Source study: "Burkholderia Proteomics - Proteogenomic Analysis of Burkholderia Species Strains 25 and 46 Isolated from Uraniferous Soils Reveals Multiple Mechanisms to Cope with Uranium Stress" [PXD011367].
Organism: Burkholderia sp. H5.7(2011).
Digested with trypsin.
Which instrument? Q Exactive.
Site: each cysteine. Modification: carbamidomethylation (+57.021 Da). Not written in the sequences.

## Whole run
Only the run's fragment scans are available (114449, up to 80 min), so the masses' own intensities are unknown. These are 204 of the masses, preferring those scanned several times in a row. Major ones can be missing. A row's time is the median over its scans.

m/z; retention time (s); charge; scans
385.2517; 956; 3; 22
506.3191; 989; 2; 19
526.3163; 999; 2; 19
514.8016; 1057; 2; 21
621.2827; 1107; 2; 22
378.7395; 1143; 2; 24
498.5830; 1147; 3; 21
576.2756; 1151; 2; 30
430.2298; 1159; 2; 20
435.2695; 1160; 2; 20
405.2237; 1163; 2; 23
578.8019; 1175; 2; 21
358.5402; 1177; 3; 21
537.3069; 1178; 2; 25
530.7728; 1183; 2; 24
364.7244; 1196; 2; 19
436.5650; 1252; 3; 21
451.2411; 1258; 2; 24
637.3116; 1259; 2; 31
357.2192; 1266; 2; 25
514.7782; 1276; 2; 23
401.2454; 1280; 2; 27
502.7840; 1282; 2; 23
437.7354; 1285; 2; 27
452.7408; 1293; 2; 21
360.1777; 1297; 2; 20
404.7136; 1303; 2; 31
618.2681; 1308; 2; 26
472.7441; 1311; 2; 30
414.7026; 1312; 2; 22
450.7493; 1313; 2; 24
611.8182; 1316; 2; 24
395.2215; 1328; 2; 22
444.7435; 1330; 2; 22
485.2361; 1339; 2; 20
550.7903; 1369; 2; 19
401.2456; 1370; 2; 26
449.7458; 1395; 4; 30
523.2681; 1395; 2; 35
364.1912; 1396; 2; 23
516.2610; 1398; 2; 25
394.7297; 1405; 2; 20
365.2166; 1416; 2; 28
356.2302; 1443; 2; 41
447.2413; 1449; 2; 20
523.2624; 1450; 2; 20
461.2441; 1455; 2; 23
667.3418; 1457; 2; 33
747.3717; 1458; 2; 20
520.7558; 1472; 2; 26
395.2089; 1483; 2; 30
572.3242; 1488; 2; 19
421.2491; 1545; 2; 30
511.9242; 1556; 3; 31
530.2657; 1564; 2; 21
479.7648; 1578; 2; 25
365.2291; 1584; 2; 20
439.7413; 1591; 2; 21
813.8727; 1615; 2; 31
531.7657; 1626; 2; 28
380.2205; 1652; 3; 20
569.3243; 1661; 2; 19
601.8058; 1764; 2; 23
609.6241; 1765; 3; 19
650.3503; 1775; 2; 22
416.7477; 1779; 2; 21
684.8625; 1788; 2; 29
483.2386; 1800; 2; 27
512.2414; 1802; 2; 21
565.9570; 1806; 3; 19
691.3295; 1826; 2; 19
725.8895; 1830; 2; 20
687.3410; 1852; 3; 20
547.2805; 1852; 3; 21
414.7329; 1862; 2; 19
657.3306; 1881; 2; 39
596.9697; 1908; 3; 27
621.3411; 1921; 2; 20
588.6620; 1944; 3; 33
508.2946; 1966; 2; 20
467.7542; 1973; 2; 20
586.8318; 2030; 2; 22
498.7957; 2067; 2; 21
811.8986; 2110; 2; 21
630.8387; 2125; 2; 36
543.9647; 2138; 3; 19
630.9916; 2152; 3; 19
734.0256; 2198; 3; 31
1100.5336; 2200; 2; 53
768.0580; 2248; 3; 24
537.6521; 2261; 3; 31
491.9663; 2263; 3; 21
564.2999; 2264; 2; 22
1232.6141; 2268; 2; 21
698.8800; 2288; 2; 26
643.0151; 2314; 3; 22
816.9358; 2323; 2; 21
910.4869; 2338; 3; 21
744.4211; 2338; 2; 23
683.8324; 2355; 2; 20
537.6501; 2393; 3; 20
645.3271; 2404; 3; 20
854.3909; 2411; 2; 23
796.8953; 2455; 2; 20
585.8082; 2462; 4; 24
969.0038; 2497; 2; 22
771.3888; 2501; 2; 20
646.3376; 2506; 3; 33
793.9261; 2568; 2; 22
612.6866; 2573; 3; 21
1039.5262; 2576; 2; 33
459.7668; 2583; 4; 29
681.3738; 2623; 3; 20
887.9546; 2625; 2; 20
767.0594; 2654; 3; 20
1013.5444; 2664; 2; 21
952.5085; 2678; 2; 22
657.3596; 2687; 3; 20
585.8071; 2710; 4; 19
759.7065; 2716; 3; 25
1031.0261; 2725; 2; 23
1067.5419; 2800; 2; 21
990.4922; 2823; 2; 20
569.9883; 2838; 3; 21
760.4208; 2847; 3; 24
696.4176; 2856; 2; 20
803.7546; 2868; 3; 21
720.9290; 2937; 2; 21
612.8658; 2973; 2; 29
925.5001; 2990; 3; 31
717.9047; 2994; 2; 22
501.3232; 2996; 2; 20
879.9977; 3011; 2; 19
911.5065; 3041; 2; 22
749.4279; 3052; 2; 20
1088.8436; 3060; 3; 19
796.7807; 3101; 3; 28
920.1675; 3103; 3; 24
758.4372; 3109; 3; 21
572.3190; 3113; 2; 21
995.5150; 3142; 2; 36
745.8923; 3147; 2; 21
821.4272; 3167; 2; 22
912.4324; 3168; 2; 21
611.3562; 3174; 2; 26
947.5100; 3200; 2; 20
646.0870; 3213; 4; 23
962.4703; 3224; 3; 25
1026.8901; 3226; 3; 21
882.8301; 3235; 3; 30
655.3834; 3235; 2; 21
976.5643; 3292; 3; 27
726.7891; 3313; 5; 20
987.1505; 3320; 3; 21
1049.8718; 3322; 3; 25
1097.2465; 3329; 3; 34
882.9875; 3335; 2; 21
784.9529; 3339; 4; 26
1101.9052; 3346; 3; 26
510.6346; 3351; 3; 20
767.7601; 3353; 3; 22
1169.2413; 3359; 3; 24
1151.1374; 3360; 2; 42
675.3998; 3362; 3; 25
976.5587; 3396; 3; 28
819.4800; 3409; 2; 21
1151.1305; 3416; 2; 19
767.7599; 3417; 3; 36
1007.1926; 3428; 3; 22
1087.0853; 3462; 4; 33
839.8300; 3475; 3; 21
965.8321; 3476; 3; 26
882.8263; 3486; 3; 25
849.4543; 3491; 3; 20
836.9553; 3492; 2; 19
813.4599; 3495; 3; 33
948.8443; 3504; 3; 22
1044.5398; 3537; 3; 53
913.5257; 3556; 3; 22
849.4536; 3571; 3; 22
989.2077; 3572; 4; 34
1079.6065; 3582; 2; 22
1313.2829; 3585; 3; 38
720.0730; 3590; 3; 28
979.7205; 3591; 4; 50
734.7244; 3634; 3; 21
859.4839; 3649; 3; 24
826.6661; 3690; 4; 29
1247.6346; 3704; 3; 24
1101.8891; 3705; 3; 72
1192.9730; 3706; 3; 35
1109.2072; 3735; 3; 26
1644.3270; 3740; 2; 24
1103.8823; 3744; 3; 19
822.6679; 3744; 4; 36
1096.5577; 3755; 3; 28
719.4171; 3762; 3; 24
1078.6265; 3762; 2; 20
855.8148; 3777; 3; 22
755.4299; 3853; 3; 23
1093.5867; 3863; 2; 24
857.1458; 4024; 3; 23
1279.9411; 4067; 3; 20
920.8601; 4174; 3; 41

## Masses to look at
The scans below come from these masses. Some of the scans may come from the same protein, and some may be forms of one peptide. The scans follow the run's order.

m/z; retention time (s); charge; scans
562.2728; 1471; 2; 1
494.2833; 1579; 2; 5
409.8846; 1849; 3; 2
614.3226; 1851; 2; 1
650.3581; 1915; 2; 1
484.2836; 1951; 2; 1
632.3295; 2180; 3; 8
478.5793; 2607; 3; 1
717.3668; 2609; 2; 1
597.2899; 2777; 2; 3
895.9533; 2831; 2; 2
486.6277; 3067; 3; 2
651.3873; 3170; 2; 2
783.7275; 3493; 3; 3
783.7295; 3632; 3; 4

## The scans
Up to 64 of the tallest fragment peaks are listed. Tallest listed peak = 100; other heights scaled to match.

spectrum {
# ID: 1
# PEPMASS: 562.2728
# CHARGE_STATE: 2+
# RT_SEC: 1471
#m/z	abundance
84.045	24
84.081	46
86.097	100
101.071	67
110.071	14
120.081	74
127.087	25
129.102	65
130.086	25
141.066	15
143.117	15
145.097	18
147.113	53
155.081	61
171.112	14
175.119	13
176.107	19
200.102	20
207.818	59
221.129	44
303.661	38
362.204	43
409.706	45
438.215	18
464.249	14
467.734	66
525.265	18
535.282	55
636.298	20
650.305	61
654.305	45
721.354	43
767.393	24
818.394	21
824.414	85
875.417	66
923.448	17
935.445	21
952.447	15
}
Candidates, best first:
1) FTGPADATTSR (99%)
From: a variant or close relative of SAM-dependent methyltransferase (WT26_16945, A0A1B4PUH2, Burkholderia cepacia)
Fragment annotation:
120.08: immonium F
175.12: y1
221.13: a2
409.71: y8++
438.22: y9++
464.25: y4
535.28: y5
650.31: y6
721.35: y7
818.39: y8
875.42: y9
Apparently also in the isolation window: ATQGLEYSGAK/2 at m/z 562.78, with y1 147.11, y4 362.20, y5 525.27, y7 767.39, y8 824.41

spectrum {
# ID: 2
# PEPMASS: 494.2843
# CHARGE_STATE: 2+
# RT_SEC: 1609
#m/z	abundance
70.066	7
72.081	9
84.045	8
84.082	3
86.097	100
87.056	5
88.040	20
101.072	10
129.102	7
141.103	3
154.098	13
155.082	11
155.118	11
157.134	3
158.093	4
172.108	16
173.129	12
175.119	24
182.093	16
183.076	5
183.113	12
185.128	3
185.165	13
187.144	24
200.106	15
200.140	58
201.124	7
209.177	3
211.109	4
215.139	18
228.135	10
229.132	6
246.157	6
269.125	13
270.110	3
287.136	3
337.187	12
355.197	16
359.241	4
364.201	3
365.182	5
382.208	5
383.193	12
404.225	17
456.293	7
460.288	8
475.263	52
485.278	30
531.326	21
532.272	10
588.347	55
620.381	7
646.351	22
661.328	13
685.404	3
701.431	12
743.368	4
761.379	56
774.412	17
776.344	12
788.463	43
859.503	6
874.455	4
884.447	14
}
Candidates, best first:
1) QASILASAAR (99%)
From: SAM-dependent methyltransferase (WT26_16945, A0A1B4PUH2, Burkholderia cepacia)
Fragment annotation:
84.05: immonium Q-NH3
86.10: immonium L/I
101.07: a1
157.13: internal-LA-CO
158.09: y1-NH3
172.11: a2
173.13: internal-SI-CO
175.12: y1
182.09: b2-H2O
183.08: b2-NH3
183.11: internal-SI-H2O
185.13: internal-LA
200.11: b2
201.12: internal-SI
229.13: y2-NH3
246.16: y2
269.13: b3-H2O
270.11: b3-NH3
287.14: b3
382.21: b4-H2O
383.19: b4-NH3
404.23: y4
475.26: y5
485.28: precursor-H2O++
588.35: y6
701.43: y7
788.46: y8
859.50: y9

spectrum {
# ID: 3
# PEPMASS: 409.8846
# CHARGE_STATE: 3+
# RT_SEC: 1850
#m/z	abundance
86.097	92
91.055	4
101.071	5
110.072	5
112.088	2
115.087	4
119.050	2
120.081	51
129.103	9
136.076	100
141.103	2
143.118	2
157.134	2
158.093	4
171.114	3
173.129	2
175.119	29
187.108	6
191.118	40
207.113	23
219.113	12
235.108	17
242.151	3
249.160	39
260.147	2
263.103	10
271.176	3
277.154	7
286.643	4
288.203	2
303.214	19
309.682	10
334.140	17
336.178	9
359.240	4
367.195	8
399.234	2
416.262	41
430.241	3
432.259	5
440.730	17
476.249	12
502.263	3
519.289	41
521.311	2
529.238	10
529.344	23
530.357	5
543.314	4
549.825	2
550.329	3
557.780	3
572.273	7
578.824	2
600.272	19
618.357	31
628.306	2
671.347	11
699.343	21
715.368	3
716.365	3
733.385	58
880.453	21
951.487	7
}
Candidates, best first:
1) LYAFDVSEKR (99%)
From: SAM-dependent methyltransferase (WT26_16945, A0A1B4PUH2, Burkholderia cepacia)
Fragment annotation:
86.10: immonium L/I
112.09: immonium R-NH3
120.08: immonium F
136.08: immonium Y
158.09: y1-NH3
175.12: y1
187.11: internal-VS
191.12: internal-AF-CO
207.11: internal-YA-CO
219.11: internal-AF
235.11: internal-YA
249.16: a2
260.15: y4++
263.10: internal-FD
277.15: b2
303.21: y2
309.68: y5++
334.14: internal-AFD
367.20: y6++
432.26: y3
440.73: y7++
476.25: y8++
502.26: y4-NH3
519.29: y4
557.78: y9++
618.36: y5
715.37: y6-H2O
733.39: y6
880.45: y7
951.49: y8

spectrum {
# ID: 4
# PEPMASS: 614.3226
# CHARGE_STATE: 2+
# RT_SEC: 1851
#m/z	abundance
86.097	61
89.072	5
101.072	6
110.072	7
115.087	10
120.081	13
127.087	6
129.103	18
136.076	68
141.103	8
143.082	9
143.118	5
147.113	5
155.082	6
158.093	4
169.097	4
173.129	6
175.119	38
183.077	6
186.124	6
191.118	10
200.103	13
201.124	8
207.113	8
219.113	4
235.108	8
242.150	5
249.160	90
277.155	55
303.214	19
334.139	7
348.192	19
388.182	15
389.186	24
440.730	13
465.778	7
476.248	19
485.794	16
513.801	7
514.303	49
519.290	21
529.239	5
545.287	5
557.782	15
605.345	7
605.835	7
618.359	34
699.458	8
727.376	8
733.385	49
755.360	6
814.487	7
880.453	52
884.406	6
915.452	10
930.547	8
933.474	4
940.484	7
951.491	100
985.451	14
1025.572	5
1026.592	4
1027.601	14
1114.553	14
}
The same neutral mass as scan 3, at another charge and at about the same time. Recurring here: scan 3's y4, y5, y6, y7, y7++, y8, y8++ and y9++.
Candidates, best first:
1) LYAFDVSEKR (99%)
From: SAM-dependent methyltransferase (WT26_16945, A0A1B4PUH2, Burkholderia cepacia)
Fragment annotation:
86.10: immonium L/I
120.08: immonium F
136.08: immonium Y
158.09: y1-NH3
175.12: y1
191.12: internal-AF-CO
207.11: internal-YA-CO
219.11: internal-AF
235.11: internal-YA
249.16: a2
277.16: b2
303.21: y2
334.14: internal-AFD
348.19: b3
440.73: y7++
476.25: y8++
519.29: y4
557.78: y9++
618.36: y5
733.39: y6
880.45: y7
933.47: y8-H2O
951.49: y8
1114.55: y9

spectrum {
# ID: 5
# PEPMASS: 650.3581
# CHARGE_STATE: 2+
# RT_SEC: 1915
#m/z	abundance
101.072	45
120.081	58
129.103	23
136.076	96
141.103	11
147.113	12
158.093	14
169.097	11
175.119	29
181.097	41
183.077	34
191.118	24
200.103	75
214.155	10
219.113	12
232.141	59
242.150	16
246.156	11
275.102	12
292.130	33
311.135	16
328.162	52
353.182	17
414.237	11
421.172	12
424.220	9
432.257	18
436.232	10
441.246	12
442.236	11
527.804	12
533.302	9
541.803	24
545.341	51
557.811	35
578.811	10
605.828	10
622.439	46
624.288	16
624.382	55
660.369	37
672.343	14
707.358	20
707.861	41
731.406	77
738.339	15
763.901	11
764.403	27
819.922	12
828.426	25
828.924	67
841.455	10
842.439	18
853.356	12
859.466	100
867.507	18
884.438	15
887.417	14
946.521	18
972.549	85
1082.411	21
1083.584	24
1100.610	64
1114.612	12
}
Candidates, best first:
1) AQQLQADLSVAR (99%)
From: DUF2968 domain-containing protein (DM43_2845, A0AA88Z9H3, Burkholderia cepacia)
Fragment annotation:
101.07: immonium Q
158.09: y1-NH3
175.12: y1
183.08: b2-NH3
200.10: b2
214.16: internal-QL-CO
242.15: internal-QL
246.16: y2
311.14: b3-NH3
328.16: b3
424.22: b4-NH3
432.26: y4
441.25: b4
541.80: y10-H2O++
545.34: y5
605.83: y11-H2O++
660.37: y6
731.41: y7
738.34: b7-NH3
841.46: y8-H2O
842.44: y8-NH3
859.47: y8
972.55: y9
1083.58: y10-NH3
1100.61: y10

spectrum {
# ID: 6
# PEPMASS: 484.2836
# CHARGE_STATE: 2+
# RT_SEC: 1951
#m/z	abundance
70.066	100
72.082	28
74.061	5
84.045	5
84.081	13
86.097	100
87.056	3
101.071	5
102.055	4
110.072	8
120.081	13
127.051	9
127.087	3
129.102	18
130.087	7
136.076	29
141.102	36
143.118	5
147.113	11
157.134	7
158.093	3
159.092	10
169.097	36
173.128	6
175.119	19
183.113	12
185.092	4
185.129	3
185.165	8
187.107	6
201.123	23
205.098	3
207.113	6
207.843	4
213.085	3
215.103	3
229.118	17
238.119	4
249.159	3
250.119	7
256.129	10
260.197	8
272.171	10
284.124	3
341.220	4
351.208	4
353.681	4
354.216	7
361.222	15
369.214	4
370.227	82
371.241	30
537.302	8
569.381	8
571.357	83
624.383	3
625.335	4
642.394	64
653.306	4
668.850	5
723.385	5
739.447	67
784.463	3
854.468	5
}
Candidates, best first:
1) IDPASLPVR (99%)
From: SAM-dependent methyltransferase (WT26_16945, A0A1B4PUH2, Burkholderia cepacia)
Fragment annotation:
70.07: immonium P
72.08: immonium V
86.10: immonium L/I
141.10: internal-PA-CO
158.09: y1-NH3
169.10: internal-PA
175.12: y1
201.12: a2
229.12: b2
238.12: internal-PAS-H2O
256.13: internal-PAS
284.12: internal-DPA
354.22: y3-NH3
361.22: y7-H2O++
369.21: internal-PASL
370.23: y7++
371.24: y3
571.36: y5
624.38: y6-H2O
642.39: y6
739.45: y7
854.47: y8

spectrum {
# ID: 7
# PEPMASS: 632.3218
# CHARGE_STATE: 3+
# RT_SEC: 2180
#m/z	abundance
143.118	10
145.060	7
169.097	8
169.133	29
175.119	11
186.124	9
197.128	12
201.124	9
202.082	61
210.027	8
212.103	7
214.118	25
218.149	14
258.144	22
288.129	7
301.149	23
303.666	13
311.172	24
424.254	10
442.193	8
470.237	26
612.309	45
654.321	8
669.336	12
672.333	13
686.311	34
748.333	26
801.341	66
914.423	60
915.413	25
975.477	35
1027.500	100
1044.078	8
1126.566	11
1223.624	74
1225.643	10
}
Candidates, best first:
1) SGLSNVNPVLIDSEHDAK (99%)
From: SAM-dependent methyltransferase (WT26_16945, A0A1B4PUH2, Burkholderia cepacia)
Fragment annotation:
145.06: b2
169.13: internal-PV-CO
186.12: internal-NV-CO
197.13: internal-PV
201.12: y2-NH3
202.08: internal-SN
212.10: internal-NP
214.12: internal-NV
218.15: y2
258.14: b3
301.15: internal-SNV
311.17: internal-VNP
424.25: internal-NPVL
442.19: b5-NH3
470.24: y4
612.31: y11++
654.32: b7-H2O
669.34: y12++
672.33: b7
686.31: y6
801.34: y7
914.42: y8
1027.50: y9
1126.57: y10
1223.62: y11

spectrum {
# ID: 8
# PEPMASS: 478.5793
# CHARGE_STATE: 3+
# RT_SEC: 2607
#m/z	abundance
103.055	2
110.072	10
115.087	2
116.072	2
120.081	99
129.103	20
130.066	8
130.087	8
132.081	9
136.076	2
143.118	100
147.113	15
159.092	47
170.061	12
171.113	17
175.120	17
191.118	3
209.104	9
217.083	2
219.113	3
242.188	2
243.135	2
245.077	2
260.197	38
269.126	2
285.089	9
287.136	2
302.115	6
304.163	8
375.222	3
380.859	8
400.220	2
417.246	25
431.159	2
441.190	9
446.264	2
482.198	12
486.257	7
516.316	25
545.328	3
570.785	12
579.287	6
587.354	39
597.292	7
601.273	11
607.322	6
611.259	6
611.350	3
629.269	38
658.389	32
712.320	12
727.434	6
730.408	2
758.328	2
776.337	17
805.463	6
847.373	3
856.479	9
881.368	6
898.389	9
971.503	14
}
Candidates, best first:
1) HATDGFFAAVLER (99%)
From: SAM-dependent methyltransferase (WT26_16945, A0A1B4PUH2, Burkholderia cepacia)
Fragment annotation:
110.07: immonium H
120.08: immonium F
143.12: internal-AV-CO
171.11: internal-AV
175.12: y1
191.12: internal-FA-CO
209.10: b2
217.08: internal-TD
219.11: internal-FA
243.14: internal-LE
287.14: y2-NH3
304.16: y2
400.22: y3-NH3
417.25: y3
482.20: b5
516.32: y4
587.35: y5
601.27: a6
611.26: b6-H2O
629.27: b6
658.39: y6
758.33: b7-H2O
776.34: b7
805.46: y7
847.37: b8

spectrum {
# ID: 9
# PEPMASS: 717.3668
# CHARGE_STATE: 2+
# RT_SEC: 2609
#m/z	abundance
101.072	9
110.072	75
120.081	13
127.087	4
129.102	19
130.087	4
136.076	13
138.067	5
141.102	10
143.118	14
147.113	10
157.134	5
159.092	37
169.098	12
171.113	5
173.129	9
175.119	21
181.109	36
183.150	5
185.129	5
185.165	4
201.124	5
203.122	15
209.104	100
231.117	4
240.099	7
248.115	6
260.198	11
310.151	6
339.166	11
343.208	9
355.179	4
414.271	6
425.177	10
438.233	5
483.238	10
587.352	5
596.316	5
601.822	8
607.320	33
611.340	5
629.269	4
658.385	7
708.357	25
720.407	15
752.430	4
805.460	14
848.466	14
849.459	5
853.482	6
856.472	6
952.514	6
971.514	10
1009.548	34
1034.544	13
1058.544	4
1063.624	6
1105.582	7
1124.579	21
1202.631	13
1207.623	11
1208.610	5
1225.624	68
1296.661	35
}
Same neutral mass as scan 8, in a different charge state and at about the same time. The peaks in common include scan 8's b2, b6, y1, y5, y6 and y7.
Candidates, best first:
1) HATDGFFAAVLER (99%)
From: SAM-dependent methyltransferase (WT26_16945, A0A1B4PUH2, Burkholderia cepacia)
Fragment annotation:
110.07: immonium H
120.08: immonium F
143.12: internal-AV-CO
171.11: internal-AV
175.12: y1
181.11: a2
209.10: b2
310.15: b3
425.18: b4
587.35: y5
629.27: b6
658.39: y6
708.36: precursor-H2O++
805.46: y7
1009.55: y9
1124.58: y10
1207.62: y11-H2O
1225.62: y11
1296.66: y12

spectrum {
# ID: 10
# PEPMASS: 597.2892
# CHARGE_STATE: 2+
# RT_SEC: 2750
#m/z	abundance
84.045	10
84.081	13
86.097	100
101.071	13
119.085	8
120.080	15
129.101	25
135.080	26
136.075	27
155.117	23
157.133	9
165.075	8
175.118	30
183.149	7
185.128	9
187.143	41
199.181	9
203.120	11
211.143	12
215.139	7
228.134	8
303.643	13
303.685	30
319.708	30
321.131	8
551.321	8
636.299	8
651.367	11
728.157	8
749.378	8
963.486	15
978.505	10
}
Candidates, best first: no reliable match

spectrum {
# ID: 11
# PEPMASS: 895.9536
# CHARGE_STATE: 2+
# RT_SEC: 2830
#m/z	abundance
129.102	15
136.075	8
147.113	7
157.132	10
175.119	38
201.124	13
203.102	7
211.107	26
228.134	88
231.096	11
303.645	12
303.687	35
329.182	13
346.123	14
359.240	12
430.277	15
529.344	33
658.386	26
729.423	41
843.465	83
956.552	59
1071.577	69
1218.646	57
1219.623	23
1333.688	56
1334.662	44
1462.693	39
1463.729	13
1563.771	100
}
Candidates, best first:
1) IQTDDFDLNAEVAALR (99%)
From: Molybdopterin synthase catalytic subunit (moaE_1, A0AAE8NA07, Burkholderia cepacia)
Fragment annotation:
175.12: y1
228.13: internal-LN
359.24: y3
430.28: y4
529.34: y5
658.39: y6
729.42: y7
843.47: y8
956.55: y9
1071.58: y10
1218.65: y11

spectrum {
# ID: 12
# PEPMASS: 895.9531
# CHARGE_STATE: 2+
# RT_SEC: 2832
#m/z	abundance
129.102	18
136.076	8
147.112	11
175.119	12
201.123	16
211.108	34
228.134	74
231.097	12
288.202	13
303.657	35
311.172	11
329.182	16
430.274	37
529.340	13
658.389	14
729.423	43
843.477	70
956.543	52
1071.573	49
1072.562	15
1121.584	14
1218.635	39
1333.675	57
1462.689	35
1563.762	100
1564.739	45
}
The same precursor as scan 11 and at about the same time. Shared peaks include that scan's y4, y5, y6, y7, y8, y9, y10 and y11.
Candidates, best first:
1) IQTDDFDLNAEVAALR (99%)
From: Molybdopterin synthase catalytic subunit (moaE_1, A0AAE8NA07, Burkholderia cepacia)
Fragment annotation:
175.12: y1
228.13: internal-LN
288.20: y2
430.27: y4
529.34: y5
658.39: y6
729.42: y7
843.48: y8
956.54: y9
1071.57: y10
1218.64: y11
1333.68: y12

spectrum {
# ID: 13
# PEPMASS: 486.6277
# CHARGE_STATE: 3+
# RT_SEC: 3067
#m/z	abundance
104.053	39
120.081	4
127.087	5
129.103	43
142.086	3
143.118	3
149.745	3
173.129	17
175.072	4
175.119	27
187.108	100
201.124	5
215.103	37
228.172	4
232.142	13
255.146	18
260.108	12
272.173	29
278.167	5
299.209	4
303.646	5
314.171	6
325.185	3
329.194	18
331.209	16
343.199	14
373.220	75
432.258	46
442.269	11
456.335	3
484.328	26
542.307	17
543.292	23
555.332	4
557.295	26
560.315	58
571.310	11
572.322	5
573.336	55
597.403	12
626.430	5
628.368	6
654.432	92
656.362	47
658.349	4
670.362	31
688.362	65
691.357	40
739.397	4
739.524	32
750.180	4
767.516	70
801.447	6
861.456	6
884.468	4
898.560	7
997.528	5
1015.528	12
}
Candidates, best first:
1) RLTLLGLMQTVGR (99%)
From: SAM-dependent methyltransferase (WT26_16945, A0A1B4PUH2, Burkholderia cepacia)
Fragment annotation:
104.05: immonium M
127.09: b2-NH3++
173.13: internal-TV-CO
175.12: y1
201.12: internal-TV
232.14: y2
260.11: internal-MQ
299.21: b5++
331.21: y3
432.26: y4
484.33: b4
542.31: y5-H2O
543.29: y5-NH3
555.33: b10-H2O++
560.32: y5
597.40: b5
654.43: b6
691.36: y6
739.52: a7
767.52: b7
861.46: y8
898.56: b8

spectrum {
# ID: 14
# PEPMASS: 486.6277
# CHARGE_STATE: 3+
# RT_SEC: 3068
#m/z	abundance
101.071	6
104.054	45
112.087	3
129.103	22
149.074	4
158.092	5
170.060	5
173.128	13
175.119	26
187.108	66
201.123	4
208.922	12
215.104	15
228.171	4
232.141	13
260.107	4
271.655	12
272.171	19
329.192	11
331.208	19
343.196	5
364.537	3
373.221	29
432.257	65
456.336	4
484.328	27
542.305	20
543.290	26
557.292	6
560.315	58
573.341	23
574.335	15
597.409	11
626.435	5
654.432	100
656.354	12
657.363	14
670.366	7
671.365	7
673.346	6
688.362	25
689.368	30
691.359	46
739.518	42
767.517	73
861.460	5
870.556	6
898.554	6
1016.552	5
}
The same precursor as scan 13 and at about the same time. The peaks in common include that scan's b8, y1, y2, y3, y4, y5, y6 and y8.
Candidates, best first:
1) RLTLLGLMQTVGR (99%)
From: SAM-dependent methyltransferase (WT26_16945, A0A1B4PUH2, Burkholderia cepacia)
Fragment annotation:
101.07: immonium Q
104.05: immonium M
112.09: immonium R-NH3
158.09: y1-NH3
173.13: internal-TV-CO
175.12: y1
201.12: internal-TV
232.14: y2
260.11: internal-MQ
271.66: y5-H2O++
331.21: y3
432.26: y4
484.33: b4
542.31: y5-H2O
543.29: y5-NH3
560.32: y5
597.41: b5
626.44: a6
654.43: b6
673.35: y6-H2O
691.36: y6
739.52: a7
767.52: b7
861.46: y8
870.56: a8
898.55: b8

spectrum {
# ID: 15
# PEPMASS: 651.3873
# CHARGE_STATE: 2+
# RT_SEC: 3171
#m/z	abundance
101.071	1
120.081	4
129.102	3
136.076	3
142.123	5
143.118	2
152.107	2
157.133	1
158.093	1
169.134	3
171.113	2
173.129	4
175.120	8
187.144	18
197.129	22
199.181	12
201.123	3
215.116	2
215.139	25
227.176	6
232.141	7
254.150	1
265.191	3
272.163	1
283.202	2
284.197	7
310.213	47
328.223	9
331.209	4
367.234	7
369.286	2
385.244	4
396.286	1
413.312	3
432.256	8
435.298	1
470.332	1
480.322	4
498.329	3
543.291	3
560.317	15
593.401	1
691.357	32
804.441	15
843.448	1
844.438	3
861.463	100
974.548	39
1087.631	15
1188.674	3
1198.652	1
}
Against scan 13, this peptide measures about 156.10 Da lighter. Recurring here: scan 13's y1, y2, y3, y4, y5, y6 and y8. Moved by the same mass: scan 13's b4 to 328.22 (b3 here), b6 to 498.33 (b5 here).
Candidates, best first:
1) LTLLGLMQTVGR (99%)
From: SAM-dependent methyltransferase (WT26_16945, A0A1B4PUH2, Burkholderia cepacia)
Fragment annotation:
101.07: immonium Q
143.12: internal-LG-CO
158.09: y1-NH3
171.11: internal-LG
173.13: internal-TV-CO
175.12: y1
187.14: a2
197.13: b2-H2O
199.18: internal-LL-CO
201.12: internal-TV
215.12: y2-NH3
215.14: b2
227.18: internal-LL
232.14: y2
284.20: internal-LLG
310.21: b3-H2O
328.22: b3
331.21: y3
385.24: internal-TLLG
432.26: y4
470.33: a5
480.32: b5-H2O
498.33: b5
543.29: y5-NH3
560.32: y5
593.40: b6-H2O
691.36: y6
804.44: y7
843.45: y8-H2O
844.44: y8-NH3
861.46: y8
974.55: y9
1087.63: y10
1188.67: y11

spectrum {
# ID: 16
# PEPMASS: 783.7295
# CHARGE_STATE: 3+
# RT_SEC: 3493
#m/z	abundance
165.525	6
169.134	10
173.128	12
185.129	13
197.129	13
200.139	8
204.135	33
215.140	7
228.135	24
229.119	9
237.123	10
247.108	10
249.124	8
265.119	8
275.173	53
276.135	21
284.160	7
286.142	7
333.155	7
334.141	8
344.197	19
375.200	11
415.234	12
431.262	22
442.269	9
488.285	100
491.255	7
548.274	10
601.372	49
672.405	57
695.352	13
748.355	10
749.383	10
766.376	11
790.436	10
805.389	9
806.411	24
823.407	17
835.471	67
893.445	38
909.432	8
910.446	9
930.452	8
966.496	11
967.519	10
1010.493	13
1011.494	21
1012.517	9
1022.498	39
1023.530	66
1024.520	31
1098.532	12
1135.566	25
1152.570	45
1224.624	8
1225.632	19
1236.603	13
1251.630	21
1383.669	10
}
Candidates, best first: no reliable match
Some peaks fit a peptide that may have been co-isolated: AIFTLESGFNIGNGK/2 at m/z 784.41, with b2 185.13, y2 204.14, y4 375.20, y5 488.29, y8 806.41, y9 893.45, b9 966.50

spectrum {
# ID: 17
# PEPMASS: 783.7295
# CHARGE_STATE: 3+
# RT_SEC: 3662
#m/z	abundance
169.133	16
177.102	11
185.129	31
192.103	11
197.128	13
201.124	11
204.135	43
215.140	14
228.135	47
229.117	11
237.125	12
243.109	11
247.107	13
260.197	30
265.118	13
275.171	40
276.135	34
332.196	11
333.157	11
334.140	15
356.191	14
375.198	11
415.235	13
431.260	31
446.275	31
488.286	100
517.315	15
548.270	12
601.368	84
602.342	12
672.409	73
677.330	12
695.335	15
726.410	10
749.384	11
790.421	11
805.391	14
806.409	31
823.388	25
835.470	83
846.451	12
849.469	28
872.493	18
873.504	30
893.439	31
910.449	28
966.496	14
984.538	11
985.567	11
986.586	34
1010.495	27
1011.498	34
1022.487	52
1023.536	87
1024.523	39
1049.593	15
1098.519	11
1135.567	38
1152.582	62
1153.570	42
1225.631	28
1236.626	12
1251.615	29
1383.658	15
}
Candidates, best first: unknown

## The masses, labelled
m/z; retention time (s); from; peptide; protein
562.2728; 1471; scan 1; FTGPADATTSR; a variant or close relative of SAM-dependent methyltransferase (A0A1B4PUH2)
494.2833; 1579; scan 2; QASILASAAR; SAM-dependent methyltransferase (A0A1B4PUH2)
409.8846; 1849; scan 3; LYAFDVSEKR; SAM-dependent methyltransferase (A0A1B4PUH2)
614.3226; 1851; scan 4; LYAFDVSEKR; SAM-dependent methyltransferase (A0A1B4PUH2)
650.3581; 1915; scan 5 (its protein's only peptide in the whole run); AQQLQADLSVAR; DUF2968 domain-containing protein (A0AA88Z9H3) (rests on one peptide)
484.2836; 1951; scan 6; IDPASLPVR; SAM-dependent methyltransferase (A0A1B4PUH2)
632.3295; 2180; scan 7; SGLSNVNPVLIDSEHDAK; SAM-dependent methyltransferase (A0A1B4PUH2)
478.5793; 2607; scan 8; HATDGFFAAVLER; SAM-dependent methyltransferase (A0A1B4PUH2)
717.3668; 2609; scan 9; HATDGFFAAVLER; SAM-dependent methyltransferase (A0A1B4PUH2)
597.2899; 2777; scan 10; no label; -
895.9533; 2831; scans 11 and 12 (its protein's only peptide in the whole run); IQTDDFDLNAEVAALR; Molybdopterin synthase catalytic subunit (A0AAE8NA07) (rests on one peptide)
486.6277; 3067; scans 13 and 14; RLTLLGLMQTVGR; SAM-dependent methyltransferase (A0A1B4PUH2)
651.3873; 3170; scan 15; LTLLGLMQTVGR; SAM-dependent methyltransferase (A0A1B4PUH2)
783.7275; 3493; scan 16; no label; -
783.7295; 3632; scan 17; no label; -

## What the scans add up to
- Scans 1, 2, 3, 4, 6, 7, 8, 9, 13, 14 and 15: 8 peptides of SAM-dependent methyltransferase (WT26_16945, A0A1B4PUH2, Burkholderia cepacia) or of its close relatives.